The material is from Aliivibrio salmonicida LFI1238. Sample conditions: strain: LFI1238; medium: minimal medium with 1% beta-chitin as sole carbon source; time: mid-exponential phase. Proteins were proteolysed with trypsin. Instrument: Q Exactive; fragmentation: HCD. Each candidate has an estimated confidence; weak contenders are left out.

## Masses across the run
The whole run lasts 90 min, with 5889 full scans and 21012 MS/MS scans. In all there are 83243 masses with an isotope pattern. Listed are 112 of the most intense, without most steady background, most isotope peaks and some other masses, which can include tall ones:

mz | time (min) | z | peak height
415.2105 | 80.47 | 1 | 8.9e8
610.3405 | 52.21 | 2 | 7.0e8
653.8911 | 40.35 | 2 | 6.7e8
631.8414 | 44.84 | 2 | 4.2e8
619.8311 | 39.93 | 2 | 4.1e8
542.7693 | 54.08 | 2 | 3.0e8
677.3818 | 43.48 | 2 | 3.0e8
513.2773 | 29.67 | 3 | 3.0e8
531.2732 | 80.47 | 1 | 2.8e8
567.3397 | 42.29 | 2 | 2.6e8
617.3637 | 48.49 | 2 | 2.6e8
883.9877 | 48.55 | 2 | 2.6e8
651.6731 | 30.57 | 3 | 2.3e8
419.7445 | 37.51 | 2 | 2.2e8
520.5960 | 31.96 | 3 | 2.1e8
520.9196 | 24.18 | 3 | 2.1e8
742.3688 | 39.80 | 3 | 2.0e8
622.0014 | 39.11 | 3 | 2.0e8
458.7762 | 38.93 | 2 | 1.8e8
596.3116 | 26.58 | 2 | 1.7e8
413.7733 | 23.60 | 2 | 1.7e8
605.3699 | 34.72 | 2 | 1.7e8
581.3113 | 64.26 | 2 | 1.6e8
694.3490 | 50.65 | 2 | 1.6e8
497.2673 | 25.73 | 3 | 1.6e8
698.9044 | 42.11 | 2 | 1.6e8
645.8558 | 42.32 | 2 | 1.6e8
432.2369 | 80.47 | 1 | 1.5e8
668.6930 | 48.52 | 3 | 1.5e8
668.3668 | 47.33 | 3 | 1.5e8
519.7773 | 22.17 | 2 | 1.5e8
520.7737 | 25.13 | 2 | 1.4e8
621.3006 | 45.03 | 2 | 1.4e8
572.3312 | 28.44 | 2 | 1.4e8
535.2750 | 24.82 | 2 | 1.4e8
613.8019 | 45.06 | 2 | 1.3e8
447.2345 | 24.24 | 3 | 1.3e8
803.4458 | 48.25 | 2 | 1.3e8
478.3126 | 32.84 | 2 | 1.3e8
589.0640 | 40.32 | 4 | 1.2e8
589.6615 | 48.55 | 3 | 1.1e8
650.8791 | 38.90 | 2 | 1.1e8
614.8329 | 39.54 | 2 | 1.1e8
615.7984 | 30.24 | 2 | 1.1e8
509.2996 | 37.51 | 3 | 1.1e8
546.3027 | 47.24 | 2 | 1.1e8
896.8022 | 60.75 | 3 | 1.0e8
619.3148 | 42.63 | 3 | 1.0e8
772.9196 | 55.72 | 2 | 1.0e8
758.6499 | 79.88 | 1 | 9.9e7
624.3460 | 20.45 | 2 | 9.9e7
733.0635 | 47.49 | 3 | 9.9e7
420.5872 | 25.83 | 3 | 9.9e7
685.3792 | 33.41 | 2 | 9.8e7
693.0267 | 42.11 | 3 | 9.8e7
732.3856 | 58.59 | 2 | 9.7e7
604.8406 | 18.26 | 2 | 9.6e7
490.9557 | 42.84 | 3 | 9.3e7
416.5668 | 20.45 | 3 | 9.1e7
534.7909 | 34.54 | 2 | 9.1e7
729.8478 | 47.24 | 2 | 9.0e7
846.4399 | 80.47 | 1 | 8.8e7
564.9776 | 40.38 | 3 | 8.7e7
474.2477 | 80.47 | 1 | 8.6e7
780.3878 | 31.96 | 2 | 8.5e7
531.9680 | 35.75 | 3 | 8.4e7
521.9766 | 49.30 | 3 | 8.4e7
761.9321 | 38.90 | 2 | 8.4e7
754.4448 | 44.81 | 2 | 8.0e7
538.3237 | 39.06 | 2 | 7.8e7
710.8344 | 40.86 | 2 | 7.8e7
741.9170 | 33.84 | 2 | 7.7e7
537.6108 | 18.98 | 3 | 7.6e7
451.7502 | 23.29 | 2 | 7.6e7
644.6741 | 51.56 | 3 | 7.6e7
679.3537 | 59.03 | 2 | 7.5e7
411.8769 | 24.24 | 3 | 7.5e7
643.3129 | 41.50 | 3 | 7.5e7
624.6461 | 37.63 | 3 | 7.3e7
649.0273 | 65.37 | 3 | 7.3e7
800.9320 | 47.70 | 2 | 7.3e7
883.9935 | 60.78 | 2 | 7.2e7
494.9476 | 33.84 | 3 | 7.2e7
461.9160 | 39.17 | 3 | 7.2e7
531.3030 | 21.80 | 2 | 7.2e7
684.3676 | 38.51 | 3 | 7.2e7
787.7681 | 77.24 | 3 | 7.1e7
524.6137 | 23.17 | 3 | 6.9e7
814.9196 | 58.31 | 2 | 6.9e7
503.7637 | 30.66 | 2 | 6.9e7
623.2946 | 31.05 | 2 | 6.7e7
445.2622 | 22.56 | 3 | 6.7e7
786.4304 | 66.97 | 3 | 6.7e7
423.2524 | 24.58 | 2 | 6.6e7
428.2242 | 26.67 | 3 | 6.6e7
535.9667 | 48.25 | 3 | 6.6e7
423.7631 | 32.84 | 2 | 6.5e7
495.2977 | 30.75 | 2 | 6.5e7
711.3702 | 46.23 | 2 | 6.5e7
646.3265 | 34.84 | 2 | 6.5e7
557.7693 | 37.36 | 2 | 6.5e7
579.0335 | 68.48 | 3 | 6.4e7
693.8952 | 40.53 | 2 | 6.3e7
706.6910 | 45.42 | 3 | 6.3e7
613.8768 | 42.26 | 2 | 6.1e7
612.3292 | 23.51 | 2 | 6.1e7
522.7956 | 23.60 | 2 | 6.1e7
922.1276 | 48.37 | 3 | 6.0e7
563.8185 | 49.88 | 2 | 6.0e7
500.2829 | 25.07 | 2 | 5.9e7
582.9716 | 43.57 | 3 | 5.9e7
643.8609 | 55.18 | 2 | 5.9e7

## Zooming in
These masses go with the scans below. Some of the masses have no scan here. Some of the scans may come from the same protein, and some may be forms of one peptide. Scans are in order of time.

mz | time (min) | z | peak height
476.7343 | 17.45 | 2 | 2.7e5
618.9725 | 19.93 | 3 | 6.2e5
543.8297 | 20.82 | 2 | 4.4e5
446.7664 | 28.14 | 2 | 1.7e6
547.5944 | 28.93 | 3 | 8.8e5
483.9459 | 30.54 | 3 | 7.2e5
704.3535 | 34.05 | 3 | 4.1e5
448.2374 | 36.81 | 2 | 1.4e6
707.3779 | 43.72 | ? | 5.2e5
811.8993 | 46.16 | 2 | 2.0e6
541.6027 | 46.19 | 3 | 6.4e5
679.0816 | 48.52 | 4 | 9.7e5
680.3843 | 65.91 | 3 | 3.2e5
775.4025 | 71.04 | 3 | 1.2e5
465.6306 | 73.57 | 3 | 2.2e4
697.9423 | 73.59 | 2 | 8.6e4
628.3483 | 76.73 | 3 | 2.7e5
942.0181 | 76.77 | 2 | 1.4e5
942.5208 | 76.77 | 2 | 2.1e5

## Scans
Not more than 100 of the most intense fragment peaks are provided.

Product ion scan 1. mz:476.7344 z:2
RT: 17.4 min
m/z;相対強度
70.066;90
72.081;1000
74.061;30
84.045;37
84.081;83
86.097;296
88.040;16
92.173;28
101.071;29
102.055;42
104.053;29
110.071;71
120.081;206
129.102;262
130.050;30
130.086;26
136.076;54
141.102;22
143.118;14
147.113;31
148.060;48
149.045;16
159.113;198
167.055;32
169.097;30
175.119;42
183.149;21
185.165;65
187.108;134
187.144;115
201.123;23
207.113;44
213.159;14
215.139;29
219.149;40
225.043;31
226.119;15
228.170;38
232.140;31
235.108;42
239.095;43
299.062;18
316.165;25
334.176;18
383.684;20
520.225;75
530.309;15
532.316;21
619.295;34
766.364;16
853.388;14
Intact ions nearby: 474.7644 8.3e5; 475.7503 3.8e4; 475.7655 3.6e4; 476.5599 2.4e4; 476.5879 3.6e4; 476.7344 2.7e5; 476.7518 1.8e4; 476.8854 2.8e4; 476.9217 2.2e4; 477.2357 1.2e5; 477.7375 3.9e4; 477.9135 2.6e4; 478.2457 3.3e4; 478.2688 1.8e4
Peak identities: 148.060 -> y1+ | 520.225 -> y4+ | 619.295 -> y5+ | 766.364 -> y6+ | 383.684 -> y6++ | 853.388 -> y7+ | 187.108 -> b2+ | 334.176 -> b3+ | 130.050 -> y1-H2O+ | 169.097 -> b2-H2O+ | 316.165 -> b3-H2O+ | 159.113 -> a2+ | 207.113 -> int SF-CO | 228.170 -> int VK | 235.108 -> int SF | 72.081 -> V immonium | 84.045 -> E-H2O immonium | 84.081 -> K-NH3 immonium | 88.040 -> D immonium | 102.055 -> E immonium | 120.081 -> F immonium
First choice: VSFVKDEE
ID confidence: 99%

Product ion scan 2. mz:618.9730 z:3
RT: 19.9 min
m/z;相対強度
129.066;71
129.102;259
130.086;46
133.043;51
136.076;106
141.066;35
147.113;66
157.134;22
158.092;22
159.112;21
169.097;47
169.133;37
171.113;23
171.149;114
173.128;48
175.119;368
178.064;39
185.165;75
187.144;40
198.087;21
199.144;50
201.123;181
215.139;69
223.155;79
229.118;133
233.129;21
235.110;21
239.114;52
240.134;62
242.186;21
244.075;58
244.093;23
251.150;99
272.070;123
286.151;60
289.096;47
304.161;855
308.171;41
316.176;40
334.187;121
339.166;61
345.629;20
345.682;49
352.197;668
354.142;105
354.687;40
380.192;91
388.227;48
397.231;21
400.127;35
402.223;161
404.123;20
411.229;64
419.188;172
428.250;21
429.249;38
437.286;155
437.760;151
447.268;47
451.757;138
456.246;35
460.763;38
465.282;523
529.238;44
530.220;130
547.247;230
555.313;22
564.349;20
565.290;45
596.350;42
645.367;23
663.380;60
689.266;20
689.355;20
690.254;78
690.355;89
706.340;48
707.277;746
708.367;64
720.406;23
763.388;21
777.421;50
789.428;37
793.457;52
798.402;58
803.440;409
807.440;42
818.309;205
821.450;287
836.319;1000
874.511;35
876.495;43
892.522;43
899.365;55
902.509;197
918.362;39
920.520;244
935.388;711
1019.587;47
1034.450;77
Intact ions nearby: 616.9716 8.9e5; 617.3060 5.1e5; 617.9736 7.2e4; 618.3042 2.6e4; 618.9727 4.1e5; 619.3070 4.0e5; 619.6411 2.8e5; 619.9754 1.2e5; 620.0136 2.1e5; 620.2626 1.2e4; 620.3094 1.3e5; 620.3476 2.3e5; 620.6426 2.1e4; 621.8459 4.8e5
Peak identities: 175.119 -> y1+ | 304.161 -> y2+ | 419.188 -> y3+ | 547.247 -> y4+ | 707.277 -> y5+ | 354.142 -> y5++ | 836.319 -> y6+ | 935.388 -> y7+ | 1034.450 -> y8+ | 215.139 -> b2+ | 352.197 -> b3+ | 465.282 -> b4+ | 663.380 -> b6+ | 720.406 -> b7+ | 821.450 -> b8+ | 411.229 -> b8++ | 920.520 -> b9+ | 460.763 -> b9++ | 1019.587 -> b10+ | 158.092 -> y1-NH3+ | 286.151 -> y2-H2O+ | 529.238 -> y4-H2O+ | 530.220 -> y4-NH3+ | 689.266 -> y5-H2O+ | 690.254 -> y5-NH3+ | 345.629 -> y5-NH3++ | 818.309 -> y6-H2O+ | 918.362 -> y7-NH3+ | 334.187 -> b3-H2O+ | 447.268 -> b4-H2O+ | 645.367 -> b6-H2O+ | 803.440 -> b8-H2O+ | 402.223 -> b8-H2O++ | 902.509 -> b9-H2O+ | 451.757 -> b9-H2O++ | 187.144 -> a2+ | 437.286 -> a4+ | 793.457 -> a8+ | 892.522 -> a9+ | 171.149 -> int VV-CO | 173.128 -> int TV-CO | 199.144 -> int VV | 201.123 -> int TV | 223.155 -> int HL-CO | 229.118 -> int VE | 239.114 -> int TH | 244.093 -> int QD | 251.150 -> int HL | 289.096 -> int C(cam)Q | 404.123 -> int C(cam)QD | 456.246 -> int PTGTV | 555.313 -> int PTGTVV | 133.043 -> C(cam) immonium
First choice: ITHLPTGTVVEC(cam)QDER
ID confidence: 99%

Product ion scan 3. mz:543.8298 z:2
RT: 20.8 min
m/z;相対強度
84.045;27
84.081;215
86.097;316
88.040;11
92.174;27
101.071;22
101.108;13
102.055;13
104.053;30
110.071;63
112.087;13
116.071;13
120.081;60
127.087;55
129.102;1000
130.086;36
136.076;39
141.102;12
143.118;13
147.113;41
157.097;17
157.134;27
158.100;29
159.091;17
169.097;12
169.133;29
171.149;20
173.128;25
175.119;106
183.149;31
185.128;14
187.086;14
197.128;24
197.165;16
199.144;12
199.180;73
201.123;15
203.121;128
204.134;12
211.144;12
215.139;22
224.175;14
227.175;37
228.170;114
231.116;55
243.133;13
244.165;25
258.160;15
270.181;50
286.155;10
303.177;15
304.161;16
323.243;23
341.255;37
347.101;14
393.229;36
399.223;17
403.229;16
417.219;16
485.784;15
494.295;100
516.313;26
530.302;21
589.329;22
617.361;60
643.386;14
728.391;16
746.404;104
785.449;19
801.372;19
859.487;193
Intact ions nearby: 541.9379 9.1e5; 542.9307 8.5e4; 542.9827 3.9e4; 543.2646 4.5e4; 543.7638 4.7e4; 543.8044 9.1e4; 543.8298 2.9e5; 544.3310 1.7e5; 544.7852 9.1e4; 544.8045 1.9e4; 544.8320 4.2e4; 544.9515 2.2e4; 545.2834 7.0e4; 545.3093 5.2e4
Peak identities: 175.119 -> y1+ | 304.161 -> y2+ | 403.229 -> y3+ | 516.313 -> y4+ | 617.361 -> y5+ | 746.404 -> y6+ | 859.487 -> y7+ | 494.295 -> y8++ | 228.170 -> b2+ | 341.255 -> b3+ | 728.391 -> y6-H2O+ | 485.784 -> y8-NH3++ | 211.144 -> b2-NH3+ | 323.243 -> b3-H2O+ | 84.045 -> E-H2O immonium | 84.081 -> K-NH3 immonium | 86.097 -> L/I immonium | 101.108 -> K immonium | 102.055 -> E immonium | 112.087 -> R-NH3 immonium
First choice: VKLETLVER
ID confidence: 99%

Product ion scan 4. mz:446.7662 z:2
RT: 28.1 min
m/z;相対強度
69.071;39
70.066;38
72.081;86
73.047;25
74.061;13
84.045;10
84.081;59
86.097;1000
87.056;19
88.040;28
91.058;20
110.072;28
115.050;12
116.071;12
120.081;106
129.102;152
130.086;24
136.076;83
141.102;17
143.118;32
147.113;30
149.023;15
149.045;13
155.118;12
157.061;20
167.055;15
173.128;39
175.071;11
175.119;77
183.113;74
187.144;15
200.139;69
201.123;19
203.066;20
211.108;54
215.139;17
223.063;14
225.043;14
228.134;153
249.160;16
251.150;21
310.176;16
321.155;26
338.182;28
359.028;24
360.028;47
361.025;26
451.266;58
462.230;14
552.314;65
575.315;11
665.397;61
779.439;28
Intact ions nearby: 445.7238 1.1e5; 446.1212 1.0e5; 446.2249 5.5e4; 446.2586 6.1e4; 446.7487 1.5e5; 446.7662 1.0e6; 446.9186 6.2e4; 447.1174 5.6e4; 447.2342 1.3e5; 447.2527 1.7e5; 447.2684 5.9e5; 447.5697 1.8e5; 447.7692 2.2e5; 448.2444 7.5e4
Peak identities: 175.119 -> y1+ | 338.182 -> y2+ | 451.266 -> y3+ | 552.314 -> y4+ | 665.397 -> y5+ | 779.439 -> y6+ | 228.134 -> b2+ | 321.155 -> y2-NH3+ | 211.108 -> b2-NH3+ | 200.139 -> a2+ | 187.144 -> int LT-CO | 215.139 -> int LT | 74.061 -> T immonium | 86.097 -> L/I immonium | 87.056 -> N immonium | 136.076 -> Y immonium
First choice: INLTIYR
ID confidence: 99%

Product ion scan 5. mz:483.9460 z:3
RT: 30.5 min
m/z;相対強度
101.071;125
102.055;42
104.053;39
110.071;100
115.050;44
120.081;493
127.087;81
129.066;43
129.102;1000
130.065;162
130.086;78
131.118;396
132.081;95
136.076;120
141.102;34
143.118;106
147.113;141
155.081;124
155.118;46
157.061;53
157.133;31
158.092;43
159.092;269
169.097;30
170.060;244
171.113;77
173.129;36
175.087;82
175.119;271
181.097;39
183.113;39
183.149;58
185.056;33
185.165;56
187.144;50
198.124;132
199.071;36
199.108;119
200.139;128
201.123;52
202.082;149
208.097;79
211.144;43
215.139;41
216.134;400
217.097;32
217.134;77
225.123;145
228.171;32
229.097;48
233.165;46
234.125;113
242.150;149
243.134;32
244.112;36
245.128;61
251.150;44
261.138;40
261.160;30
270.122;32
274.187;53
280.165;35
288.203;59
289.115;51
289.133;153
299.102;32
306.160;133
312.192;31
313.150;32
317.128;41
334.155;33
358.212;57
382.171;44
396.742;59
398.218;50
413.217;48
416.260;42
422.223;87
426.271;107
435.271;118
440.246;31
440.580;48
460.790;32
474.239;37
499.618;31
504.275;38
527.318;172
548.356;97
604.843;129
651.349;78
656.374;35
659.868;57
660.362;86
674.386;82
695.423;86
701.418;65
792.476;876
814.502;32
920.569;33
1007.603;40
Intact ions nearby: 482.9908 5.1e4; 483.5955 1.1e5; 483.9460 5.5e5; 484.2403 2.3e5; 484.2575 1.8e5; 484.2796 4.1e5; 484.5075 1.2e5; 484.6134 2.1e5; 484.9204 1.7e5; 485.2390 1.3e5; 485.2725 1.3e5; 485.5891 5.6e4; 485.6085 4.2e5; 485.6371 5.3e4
Peak identities: 175.119 -> y1+ | 288.203 -> y2+ | 435.271 -> y3+ | 548.356 -> y4+ | 695.423 -> y5+ | 792.476 -> y6+ | 396.742 -> y6++ | 920.569 -> y7+ | 460.790 -> y7++ | 1007.603 -> y8+ | 604.843 -> y10++ | 242.150 -> b2+ | 158.092 -> y1-NH3+ | 659.868 -> y11-H2O++ | 660.362 -> y11-NH3++ | 225.123 -> b2-NH3+ | 289.115 -> int SNS | 358.212 -> int PFL | 101.071 -> Q immonium | 120.081 -> F immonium
First choice: LQSNSKPFLFLR
ID confidence: 99%

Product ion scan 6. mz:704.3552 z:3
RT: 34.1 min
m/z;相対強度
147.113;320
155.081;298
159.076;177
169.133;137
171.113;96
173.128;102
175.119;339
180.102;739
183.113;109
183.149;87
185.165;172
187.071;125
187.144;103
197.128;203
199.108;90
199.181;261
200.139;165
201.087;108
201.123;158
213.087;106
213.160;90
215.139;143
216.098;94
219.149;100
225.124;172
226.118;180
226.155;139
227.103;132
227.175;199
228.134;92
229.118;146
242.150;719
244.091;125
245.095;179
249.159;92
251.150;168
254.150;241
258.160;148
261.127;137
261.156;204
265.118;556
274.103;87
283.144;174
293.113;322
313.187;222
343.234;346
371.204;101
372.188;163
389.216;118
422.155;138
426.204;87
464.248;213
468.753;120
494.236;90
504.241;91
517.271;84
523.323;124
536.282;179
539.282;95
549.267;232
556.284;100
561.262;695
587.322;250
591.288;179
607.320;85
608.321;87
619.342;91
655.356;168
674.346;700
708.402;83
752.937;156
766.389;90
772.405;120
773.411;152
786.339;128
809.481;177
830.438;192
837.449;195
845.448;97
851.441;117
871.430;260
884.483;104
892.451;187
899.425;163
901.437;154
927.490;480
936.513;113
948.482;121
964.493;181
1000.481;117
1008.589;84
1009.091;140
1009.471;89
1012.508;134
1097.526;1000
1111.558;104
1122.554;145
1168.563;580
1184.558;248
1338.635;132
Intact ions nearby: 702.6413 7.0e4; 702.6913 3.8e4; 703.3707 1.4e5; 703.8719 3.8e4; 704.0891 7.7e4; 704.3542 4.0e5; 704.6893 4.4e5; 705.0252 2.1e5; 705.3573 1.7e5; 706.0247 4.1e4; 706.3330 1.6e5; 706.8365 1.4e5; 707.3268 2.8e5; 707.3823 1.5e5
Peak identities: 147.113 -> y1+ | 261.156 -> y2+ | 389.216 -> y3+ | 504.241 -> y4+ | 561.262 -> y5+ | 674.346 -> y6+ | 773.411 -> y7+ | 830.438 -> y8+ | 927.490 -> y9+ | 464.248 -> y9++ | 845.448 -> y16++ | 293.113 -> b2+ | 422.155 -> b3+ | 786.339 -> b6+ | 899.425 -> b7+ | 1012.508 -> b8+ | 1184.558 -> b10+ | 1338.635 -> b12+ | 371.204 -> y3-H2O+ | 372.188 -> y3-NH3+ | 265.118 -> a2+ | 871.430 -> a7+ | 254.150 -> int PGV | 494.236 -> int EVQH | 539.282 -> int PGVIGD
First choice: YEEVQHLLGDPGVIGDQNK
ID confidence: 99%

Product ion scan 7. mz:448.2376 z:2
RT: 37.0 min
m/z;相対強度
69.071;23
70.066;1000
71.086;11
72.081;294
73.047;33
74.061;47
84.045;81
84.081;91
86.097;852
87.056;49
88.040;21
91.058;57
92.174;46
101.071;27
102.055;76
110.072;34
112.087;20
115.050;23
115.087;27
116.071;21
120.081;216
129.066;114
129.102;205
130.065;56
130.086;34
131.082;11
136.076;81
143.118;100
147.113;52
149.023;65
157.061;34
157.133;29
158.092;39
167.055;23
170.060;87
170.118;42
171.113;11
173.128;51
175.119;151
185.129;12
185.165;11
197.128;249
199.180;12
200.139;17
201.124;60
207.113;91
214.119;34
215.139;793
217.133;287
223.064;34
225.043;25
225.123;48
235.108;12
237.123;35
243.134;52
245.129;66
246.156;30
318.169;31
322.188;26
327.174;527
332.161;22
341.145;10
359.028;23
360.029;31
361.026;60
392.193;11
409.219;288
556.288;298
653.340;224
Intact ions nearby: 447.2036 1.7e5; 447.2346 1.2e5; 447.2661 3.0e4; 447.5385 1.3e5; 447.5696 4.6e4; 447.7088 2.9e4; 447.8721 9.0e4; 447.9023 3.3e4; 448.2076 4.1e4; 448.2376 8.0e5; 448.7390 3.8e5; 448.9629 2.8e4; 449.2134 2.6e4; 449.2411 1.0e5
Peak identities: 175.119 -> y1+ | 322.188 -> y2+ | 409.219 -> y3+ | 556.288 -> y4+ | 653.340 -> y5+ | 327.174 -> y5++ | 243.134 -> b2+ | 158.092 -> y1-NH3+ | 392.193 -> y3-NH3+ | 318.169 -> y5-H2O++ | 225.123 -> b2-H2O+ | 102.055 -> a1+ | 215.139 -> a2+ | 207.113 -> int FS-CO | 217.133 -> int PF-CO | 235.108 -> int FS | 245.129 -> int PF | 332.161 -> int PFS | 70.066 -> P immonium | 84.045 -> E-H2O immonium | 86.097 -> L/I immonium | 112.087 -> R-NH3 immonium | 120.081 -> F immonium
First choice: EIPFSFR
ID confidence: 99%

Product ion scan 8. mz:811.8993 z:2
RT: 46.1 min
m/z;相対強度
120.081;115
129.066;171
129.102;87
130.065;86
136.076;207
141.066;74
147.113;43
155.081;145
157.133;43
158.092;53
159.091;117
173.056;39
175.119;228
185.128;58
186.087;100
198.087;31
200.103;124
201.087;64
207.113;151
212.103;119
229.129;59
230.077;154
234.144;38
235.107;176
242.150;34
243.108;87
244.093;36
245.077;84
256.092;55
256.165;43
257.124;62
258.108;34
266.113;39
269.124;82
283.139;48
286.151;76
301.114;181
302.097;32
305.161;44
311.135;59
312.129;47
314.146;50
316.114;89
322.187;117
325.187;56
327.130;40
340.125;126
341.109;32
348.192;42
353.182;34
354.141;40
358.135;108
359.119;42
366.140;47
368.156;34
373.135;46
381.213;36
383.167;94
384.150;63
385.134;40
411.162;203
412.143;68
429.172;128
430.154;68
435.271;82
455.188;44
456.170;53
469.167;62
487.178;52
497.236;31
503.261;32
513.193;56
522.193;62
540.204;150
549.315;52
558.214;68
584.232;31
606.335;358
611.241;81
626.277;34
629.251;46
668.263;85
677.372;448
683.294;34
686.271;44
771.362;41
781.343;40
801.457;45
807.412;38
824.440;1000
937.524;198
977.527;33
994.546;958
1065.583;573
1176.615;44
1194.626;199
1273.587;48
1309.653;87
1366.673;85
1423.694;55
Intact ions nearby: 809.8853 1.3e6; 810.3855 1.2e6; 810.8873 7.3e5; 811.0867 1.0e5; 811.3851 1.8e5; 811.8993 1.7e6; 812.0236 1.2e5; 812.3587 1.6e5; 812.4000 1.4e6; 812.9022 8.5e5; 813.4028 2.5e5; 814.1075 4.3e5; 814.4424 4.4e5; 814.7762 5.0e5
Peak identities: 175.119 -> y1+ | 322.187 -> y2+ | 435.271 -> y3+ | 549.315 -> y4+ | 606.335 -> y5+ | 677.372 -> y6+ | 824.440 -> y7+ | 937.524 -> y8+ | 994.546 -> y9+ | 1065.583 -> y10+ | 1194.626 -> y11+ | 1309.653 -> y12+ | 1366.673 -> y13+ | 1423.694 -> y14+ | 129.066 -> b2+ | 200.103 -> b3+ | 257.124 -> b4+ | 314.146 -> b5+ | 429.172 -> b6+ | 558.214 -> b7+ | 629.251 -> b8+ | 686.271 -> b9+ | 158.092 -> y1-NH3+ | 305.161 -> y2-NH3+ | 807.412 -> y7-NH3+ | 977.527 -> y9-NH3+ | 1176.615 -> y11-H2O+ | 411.162 -> b6-H2O+ | 540.204 -> b7-H2O+ | 611.241 -> b8-H2O+ | 668.263 -> b9-H2O+ | 781.343 -> b10-H2O+ | 229.129 -> a4+ | 286.151 -> a5+ | 173.056 -> int GD | 186.087 -> int GAG | 201.087 -> int EA | 230.077 -> int GGD | 242.150 -> int AGI | 243.108 -> int AGN | 245.077 -> int DE | 258.108 -> int EAG | 301.114 -> int AGGD | 302.097 -> int GDE | 316.114 -> int DEA | 359.119 -> int GGDE | 373.135 -> int GDEA | 120.081 -> F immonium
First choice: AGAGGDEAGIFAGNLFR
ID confidence: 99%

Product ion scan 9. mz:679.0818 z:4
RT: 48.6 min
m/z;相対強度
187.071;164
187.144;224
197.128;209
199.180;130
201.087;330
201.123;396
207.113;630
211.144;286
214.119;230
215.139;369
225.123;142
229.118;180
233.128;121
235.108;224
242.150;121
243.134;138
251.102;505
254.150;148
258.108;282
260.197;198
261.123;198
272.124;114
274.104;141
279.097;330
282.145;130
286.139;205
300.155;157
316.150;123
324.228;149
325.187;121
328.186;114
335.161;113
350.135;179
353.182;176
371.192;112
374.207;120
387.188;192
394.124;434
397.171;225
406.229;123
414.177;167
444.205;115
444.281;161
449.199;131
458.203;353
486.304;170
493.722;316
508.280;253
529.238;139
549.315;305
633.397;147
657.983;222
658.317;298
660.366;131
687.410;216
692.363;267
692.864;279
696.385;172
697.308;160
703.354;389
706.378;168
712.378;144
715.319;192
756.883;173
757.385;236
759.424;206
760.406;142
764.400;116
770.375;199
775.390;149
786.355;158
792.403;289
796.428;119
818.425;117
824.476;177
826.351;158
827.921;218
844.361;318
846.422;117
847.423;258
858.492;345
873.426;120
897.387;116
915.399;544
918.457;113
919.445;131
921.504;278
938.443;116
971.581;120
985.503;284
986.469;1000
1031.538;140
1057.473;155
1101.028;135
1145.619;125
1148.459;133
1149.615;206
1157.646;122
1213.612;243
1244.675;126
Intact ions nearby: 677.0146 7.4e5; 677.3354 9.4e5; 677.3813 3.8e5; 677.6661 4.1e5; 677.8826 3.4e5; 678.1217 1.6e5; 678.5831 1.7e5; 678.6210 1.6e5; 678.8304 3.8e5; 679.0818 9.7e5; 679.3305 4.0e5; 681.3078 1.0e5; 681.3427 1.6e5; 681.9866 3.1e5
Peak identities: 260.197 -> y2+ | 508.280 -> y4+ | 770.375 -> y6+ | 985.503 -> y8+ | 1213.612 -> y10+ | 692.363 -> y12++ | 756.883 -> y13++ | 792.403 -> y14++ | 827.921 -> y15++ | 414.177 -> b3+ | 715.319 -> b6+ | 844.361 -> b7+ | 915.399 -> b8+ | 458.203 -> b8++ | 493.722 -> b9++ | 1057.473 -> b10+ | 529.238 -> b10++ | 444.281 -> y4-CH4SO+ | 706.378 -> y6-CH4SO+ | 921.504 -> y8-CH4SO+ | 1149.615 -> y10-CH4SO+ | 660.366 -> y12-CH4SO++ | 760.406 -> y14-CH4SO++ | 697.308 -> b6-H2O+ | 826.351 -> b7-H2O+ | 897.387 -> b8-H2O+ | 449.199 -> b8-H2O++ | 214.119 -> int AAA | 258.108 -> int AEG | 272.124 -> int EAA | 282.145 -> int EGI-H2O | 286.139 -> int GID | 300.155 -> int EGI | 316.150 -> int DIS | 371.192 -> int AEGI | 692.864 -> y12++ isotope | 757.385 -> y13++ isotope
First choice: EFHGPFEAAAAAEGIDISKFDTM(ox)LK selected as M+2
ID confidence: 99%

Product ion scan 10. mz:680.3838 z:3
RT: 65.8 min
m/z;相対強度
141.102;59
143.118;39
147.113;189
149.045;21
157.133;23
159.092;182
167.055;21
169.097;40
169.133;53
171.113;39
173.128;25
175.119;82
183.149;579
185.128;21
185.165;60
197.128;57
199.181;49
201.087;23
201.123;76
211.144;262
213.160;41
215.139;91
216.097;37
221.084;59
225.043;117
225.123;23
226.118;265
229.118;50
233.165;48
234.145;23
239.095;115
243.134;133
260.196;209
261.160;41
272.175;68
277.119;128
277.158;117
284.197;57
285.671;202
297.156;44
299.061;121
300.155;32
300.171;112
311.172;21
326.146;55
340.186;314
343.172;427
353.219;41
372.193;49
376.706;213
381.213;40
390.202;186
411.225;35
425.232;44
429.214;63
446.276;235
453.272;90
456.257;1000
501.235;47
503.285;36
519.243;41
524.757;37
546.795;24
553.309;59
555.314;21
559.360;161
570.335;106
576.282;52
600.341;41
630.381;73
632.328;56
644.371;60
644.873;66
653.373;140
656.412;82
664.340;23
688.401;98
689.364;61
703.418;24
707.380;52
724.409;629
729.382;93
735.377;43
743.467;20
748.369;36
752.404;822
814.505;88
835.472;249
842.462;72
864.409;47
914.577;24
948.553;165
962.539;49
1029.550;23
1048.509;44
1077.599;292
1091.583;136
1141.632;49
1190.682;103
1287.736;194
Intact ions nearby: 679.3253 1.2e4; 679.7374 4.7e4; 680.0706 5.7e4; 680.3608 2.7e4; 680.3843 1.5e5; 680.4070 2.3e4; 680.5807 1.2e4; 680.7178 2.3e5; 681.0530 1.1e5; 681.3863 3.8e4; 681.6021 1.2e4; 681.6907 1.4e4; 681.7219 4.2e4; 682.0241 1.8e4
Peak identities: 147.113 -> y1+ | 260.196 -> y2+ | 446.276 -> y3+ | 559.360 -> y4+ | 688.401 -> y5+ | 835.472 -> y6+ | 948.553 -> y7+ | 1077.599 -> y8+ | 1190.682 -> y9+ | 1287.736 -> y10+ | 644.371 -> y10++ | 343.172 -> b3+ | 456.257 -> b4+ | 553.309 -> b5+ | 277.158 -> b5++ | 752.404 -> b7+ | 376.706 -> b7++ | 425.232 -> b8++ | 962.539 -> b9+ | 1091.583 -> b10+ | 326.146 -> b3-NH3+ | 664.340 -> b6-NH3+ | 735.377 -> b7-NH3+ | 724.409 -> a7+ | 141.102 -> int AP-CO | 169.097 -> int AP | 183.149 -> int LP-CO | 201.123 -> int DL-CO | 211.144 -> int LP | 215.139 -> int IE-CO | 225.123 -> int IE-H2O | 226.118 -> int PQ | 229.118 -> int DL | 233.165 -> int LF-CO | 243.134 -> int IE | 261.160 -> int LF | 272.175 -> int LW-CO | 277.119 -> int FE | 297.156 -> int PQA | 300.155 -> int ADL | 300.171 -> int LW | 340.186 -> int PIE | 372.193 -> int ELF-H2O | 390.202 -> int ELF | 411.225 -> int APIE | 429.214 -> int ELW | 453.272 -> int PIEL | 503.285 -> int IELF | 519.243 -> int ELFE | 576.282 -> int FELW | 600.341 -> int PIELF | 729.382 -> int PIELFE | 159.092 -> W immonium | 644.873 -> y10++ isotope
First choice: RADLPQAPIELFELWLK
ID confidence: 99%

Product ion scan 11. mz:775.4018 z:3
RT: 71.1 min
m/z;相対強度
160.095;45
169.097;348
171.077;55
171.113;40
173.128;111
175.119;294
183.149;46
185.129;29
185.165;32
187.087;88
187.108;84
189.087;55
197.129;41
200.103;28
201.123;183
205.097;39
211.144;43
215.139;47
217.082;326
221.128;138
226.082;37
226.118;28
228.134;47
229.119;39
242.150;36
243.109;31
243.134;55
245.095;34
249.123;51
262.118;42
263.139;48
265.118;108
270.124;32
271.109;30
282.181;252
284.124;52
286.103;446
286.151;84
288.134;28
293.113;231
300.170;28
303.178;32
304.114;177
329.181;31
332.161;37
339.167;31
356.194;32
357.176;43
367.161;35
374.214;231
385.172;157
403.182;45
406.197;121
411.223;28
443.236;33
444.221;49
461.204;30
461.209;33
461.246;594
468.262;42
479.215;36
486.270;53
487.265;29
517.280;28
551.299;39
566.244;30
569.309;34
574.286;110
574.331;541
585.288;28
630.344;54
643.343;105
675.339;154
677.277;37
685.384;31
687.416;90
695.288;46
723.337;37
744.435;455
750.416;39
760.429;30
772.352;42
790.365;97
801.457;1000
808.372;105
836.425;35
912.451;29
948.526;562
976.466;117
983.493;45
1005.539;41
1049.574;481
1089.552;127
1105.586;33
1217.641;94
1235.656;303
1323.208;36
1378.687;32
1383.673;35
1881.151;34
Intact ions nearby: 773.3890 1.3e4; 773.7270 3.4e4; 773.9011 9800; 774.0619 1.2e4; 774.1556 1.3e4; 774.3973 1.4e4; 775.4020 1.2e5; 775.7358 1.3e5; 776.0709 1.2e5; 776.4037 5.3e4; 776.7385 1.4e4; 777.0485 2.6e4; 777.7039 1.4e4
Peak identities: 175.119 -> y1+ | 303.178 -> y2+ | 374.214 -> y3+ | 461.246 -> y4+ | 574.331 -> y5+ | 687.416 -> y6+ | 744.435 -> y7+ | 801.457 -> y8+ | 948.526 -> y9+ | 1049.574 -> y10+ | 1235.656 -> y11+ | 217.082 -> b2+ | 304.114 -> b3+ | 403.182 -> b4+ | 566.244 -> b5+ | 695.288 -> b6+ | 808.372 -> b7+ | 976.466 -> b9+ | 1089.552 -> b10+ | 286.151 -> y2-NH3+ | 443.236 -> y4-H2O+ | 444.221 -> y4-NH3+ | 1217.641 -> y11-H2O+ | 286.103 -> b3-H2O+ | 385.172 -> b4-H2O+ | 677.277 -> b6-H2O+ | 790.365 -> b7-H2O+ | 189.087 -> a2+ | 169.097 -> int PA | 171.113 -> int GL | 173.128 -> int IS-CO | 183.149 -> int LP-CO | 185.129 -> int AI | 187.108 -> int SV | 200.103 -> int AQ | 201.123 -> int IS | 205.097 -> int FG | 211.144 -> int LP | 215.139 -> int EL-CO | 221.128 -> int TF-CO | 228.134 -> int GGL | 243.134 -> int EL | 249.123 -> int TF | 262.118 -> int FGG | 263.139 -> int VY | 265.118 -> int YE-CO | 270.124 -> int WT-H2O | 282.181 -> int LPA | 288.134 -> int WT | 293.113 -> int YE | 300.170 -> int IW | 406.197 -> int YEL | 411.223 -> int ELPA | 468.262 -> int PAIW | 479.215 -> int SVYE | 569.309 -> int PAIWT
First choice: TDSVYELPAIWTFGGLISAQR
ID confidence: 99%

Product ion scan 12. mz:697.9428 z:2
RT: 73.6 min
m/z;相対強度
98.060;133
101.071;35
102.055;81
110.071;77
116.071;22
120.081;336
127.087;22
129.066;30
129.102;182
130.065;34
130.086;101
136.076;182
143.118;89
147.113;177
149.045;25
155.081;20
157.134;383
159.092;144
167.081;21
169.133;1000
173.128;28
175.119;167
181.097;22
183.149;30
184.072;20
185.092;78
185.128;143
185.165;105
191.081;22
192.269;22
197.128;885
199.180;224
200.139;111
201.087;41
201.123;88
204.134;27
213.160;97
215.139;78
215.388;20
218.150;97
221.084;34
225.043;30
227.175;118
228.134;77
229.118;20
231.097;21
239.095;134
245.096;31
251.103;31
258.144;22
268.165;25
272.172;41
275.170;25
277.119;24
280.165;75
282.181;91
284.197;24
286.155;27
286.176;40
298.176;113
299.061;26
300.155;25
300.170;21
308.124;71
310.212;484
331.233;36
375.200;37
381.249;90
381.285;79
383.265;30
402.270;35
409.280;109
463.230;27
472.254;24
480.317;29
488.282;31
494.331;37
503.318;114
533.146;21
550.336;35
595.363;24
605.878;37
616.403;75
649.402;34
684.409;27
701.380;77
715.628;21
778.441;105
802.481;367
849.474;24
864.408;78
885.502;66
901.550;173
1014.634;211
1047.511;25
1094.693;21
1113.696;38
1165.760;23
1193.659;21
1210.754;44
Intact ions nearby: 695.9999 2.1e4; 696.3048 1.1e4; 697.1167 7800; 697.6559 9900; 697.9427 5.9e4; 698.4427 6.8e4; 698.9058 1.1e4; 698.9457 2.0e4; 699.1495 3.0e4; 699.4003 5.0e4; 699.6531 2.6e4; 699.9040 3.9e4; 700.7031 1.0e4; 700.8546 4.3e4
Peak identities: 147.113 -> y1+ | 218.150 -> y2+ | 331.233 -> y3+ | 402.270 -> y4+ | 503.318 -> y5+ | 616.403 -> y6+ | 802.481 -> y7+ | 901.550 -> y8+ | 1014.634 -> y9+ | 1113.696 -> y10+ | 1210.754 -> y11+ | 605.878 -> y11++ | 185.128 -> b2+ | 282.181 -> b3+ | 381.249 -> b4+ | 494.331 -> b5+ | 129.102 -> y1-H2O+ | 130.086 -> y1-NH3+ | 200.139 -> y2-H2O+ | 201.123 -> y2-NH3+ | 157.134 -> a2+ | 268.165 -> int LTA-H2O | 286.176 -> int LTA | 310.212 -> int LPV | 409.280 -> int PVLV | 472.254 -> int WLTA | 595.363 -> int PVLVW | 159.092 -> W immonium
First choice: ALPVLVWLTALAK
ID confidence: 99%

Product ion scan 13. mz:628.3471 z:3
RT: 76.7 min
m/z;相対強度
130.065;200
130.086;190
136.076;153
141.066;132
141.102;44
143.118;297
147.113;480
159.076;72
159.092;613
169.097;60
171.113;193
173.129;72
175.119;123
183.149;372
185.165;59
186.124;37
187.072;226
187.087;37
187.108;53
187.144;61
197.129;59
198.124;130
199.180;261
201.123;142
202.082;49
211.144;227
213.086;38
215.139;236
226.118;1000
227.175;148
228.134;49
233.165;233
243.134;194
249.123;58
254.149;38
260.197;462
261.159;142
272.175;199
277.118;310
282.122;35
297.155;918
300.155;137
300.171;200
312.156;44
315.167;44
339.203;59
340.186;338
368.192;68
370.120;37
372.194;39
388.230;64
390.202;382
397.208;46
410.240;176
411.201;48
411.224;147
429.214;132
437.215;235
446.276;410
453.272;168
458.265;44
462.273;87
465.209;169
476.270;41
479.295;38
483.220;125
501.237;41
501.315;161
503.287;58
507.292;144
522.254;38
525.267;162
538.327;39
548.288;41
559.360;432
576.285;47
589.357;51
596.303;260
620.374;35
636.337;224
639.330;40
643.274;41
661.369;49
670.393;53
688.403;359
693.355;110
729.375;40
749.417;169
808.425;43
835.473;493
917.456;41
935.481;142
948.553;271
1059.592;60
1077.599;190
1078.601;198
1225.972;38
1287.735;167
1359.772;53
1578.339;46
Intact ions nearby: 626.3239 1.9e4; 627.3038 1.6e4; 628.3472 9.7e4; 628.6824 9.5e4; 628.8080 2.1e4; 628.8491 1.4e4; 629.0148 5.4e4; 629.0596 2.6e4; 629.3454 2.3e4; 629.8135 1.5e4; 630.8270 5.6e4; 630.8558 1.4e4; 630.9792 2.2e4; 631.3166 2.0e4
Relative to scan 10, this peptide measures about 156.11 Da lighter. Shared peaks include scan 10's y2+, y3+, y4+, y5+, y6+, y7+, y8+ and y10+. Moved by the same mass: that scan's b4+ to 300.155 (b3+ here), b5+ to 397.208 (b4+ here), b7+ to 596.303 (b6+ here), b10+ to 935.481 (b9+ here).
Peak identities: 147.113 -> y1+ | 260.197 -> y2+ | 446.276 -> y3+ | 559.360 -> y4+ | 688.403 -> y5+ | 835.473 -> y6+ | 948.553 -> y7+ | 1077.599 -> y8+ | 1287.735 -> y10+ | 187.072 -> b2+ | 300.155 -> b3+ | 397.208 -> b4+ | 525.267 -> b5+ | 596.303 -> b6+ | 693.355 -> b7+ | 935.481 -> b9+ | 130.086 -> y1-NH3+ | 670.393 -> y5-H2O+ | 1059.592 -> y8-H2O+ | 159.076 -> a2+ | 297.155 -> int PQA | 339.203 -> int LPQ | 340.186 -> int PIE | 372.194 -> int ELF-H2O | 390.202 -> int ELF | 410.240 -> int LPQA | 411.201 -> int ELW-H2O | 411.224 -> int APIE | 429.214 -> int ELW | 453.272 -> int PIEL | 503.287 -> int IELF | 507.292 -> int PQAPI | 576.285 -> int FELW | 636.337 -> int PQAPIE | 159.092 -> W immonium | 1078.601 -> y8+ isotope
First choice: ADLPQAPIELFELWLK
ID confidence: 99%

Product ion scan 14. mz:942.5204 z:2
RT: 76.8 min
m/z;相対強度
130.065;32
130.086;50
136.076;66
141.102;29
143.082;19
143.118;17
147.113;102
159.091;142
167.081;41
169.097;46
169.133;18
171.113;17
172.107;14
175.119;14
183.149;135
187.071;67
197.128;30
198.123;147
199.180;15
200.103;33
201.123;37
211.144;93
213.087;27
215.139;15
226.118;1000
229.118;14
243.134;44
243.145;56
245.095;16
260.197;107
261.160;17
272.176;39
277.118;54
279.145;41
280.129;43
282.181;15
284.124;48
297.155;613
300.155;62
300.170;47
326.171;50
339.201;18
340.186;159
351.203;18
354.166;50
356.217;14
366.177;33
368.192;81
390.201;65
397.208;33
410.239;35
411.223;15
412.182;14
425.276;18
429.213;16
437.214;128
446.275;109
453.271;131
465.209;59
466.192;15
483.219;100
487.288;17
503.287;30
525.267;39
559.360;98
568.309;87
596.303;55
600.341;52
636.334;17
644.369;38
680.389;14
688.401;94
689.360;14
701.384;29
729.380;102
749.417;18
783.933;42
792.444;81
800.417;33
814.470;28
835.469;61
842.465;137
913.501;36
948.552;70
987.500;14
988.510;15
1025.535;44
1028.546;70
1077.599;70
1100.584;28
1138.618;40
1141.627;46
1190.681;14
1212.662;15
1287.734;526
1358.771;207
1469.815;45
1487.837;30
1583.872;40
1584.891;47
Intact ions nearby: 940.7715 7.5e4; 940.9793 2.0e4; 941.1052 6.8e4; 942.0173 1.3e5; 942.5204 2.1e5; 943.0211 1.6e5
Peak identities: 147.113 -> y1+ | 260.197 -> y2+ | 446.275 -> y3+ | 559.360 -> y4+ | 688.401 -> y5+ | 835.469 -> y6+ | 948.552 -> y7+ | 1077.599 -> y8+ | 1190.681 -> y9+ | 1287.734 -> y10+ | 644.369 -> y10++ | 1358.771 -> y11+ | 1583.872 -> y13+ | 792.444 -> y13++ | 187.071 -> b2+ | 300.155 -> b3+ | 397.208 -> b4+ | 525.267 -> b5+ | 596.303 -> b6+ | 130.086 -> y1-NH3+ | 783.933 -> y13-NH3++ | 568.309 -> a6+ | 282.181 -> int API | 297.155 -> int PQA | 326.171 -> int DLP | 339.201 -> int LPQ | 340.186 -> int PIE | 356.217 -> int IEL | 390.201 -> int ELF | 410.239 -> int LPQA | 411.223 -> int APIE | 429.213 -> int ELW | 453.271 -> int PIEL | 503.287 -> int IELF | 600.341 -> int PIELF | 636.334 -> int PQAPIE | 729.380 -> int PIELFE | 159.091 -> W immonium
First choice: ADLPQAPIELFELWLK selected as M+1
ID confidence: 99%

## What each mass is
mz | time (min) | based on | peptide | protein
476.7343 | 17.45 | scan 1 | VSFVKDEE | Uncharacterized protein (B6ERK6)
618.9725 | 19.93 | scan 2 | ITHLPTGTVVEC(cam)QDER | prfA
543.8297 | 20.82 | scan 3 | VKLETLVER | prfA
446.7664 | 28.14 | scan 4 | INLTIYR | prfA
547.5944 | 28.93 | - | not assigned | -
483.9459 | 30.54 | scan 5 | LQSNSKPFLFLR | Ferrichrome-binding periplasmic protein (B6EQD3)
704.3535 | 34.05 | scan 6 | YEEVQHLLGDPGVIGDQNK | prfA
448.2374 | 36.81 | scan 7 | EIPFSFR | Uncharacterized protein (B6ERK6)
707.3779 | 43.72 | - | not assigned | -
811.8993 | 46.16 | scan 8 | AGAGGDEAGIFAGNLFR | prfA
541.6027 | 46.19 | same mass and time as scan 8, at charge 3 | AGAGGDEAGIFAGNLFR | prfA
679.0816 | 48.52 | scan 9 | EFHGPFEAAAAAEGIDISKFDTM(ox)LK selected as M+2 | Uncharacterized protein (B6ERK6)
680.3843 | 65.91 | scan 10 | RADLPQAPIELFELWLK | pdxH
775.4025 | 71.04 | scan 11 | TDSVYELPAIWTFGGLISAQR | Ferrichrome-binding periplasmic protein (B6EQD3)
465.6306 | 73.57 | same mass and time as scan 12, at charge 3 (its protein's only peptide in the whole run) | ALPVLVWLTALAK | putA (rests on one peptide)
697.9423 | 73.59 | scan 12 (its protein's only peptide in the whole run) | ALPVLVWLTALAK | putA (rests on one peptide)
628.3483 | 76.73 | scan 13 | ADLPQAPIELFELWLK | pdxH
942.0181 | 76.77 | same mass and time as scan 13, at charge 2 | ADLPQAPIELFELWLK | pdxH
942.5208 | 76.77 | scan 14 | ADLPQAPIELFELWLK selected as M+1 | pdxH

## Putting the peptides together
- Scans 1, 7 and 9: 3 peptides of Uncharacterized protein (VSAL_II0585, B6ERK6). These scans cover residues 15-46 and 74-81 of its 81 residues.
- Scans 2, 3, 4, 6 and 8: 5 peptides of Peptide chain release factor 1 (prfA, B6EHH5). These scans cover residues 7-34, 119-135, 248-263 and 324-330 of its 362 residues.
- Scans 5 and 11: 2 peptides of Ferrichrome-binding periplasmic protein (VSAL_II0151, B6EQD3). These scans cover residues 172-183 and 265-285 of its 296 residues.
- Scans 10, 13 and 14: 2 peptides of Pyridoxine/pyridoxamine 5'-phosphate oxidase (pdxH, B6EQ13). These scans cover residues 17-33 of its 211 residues.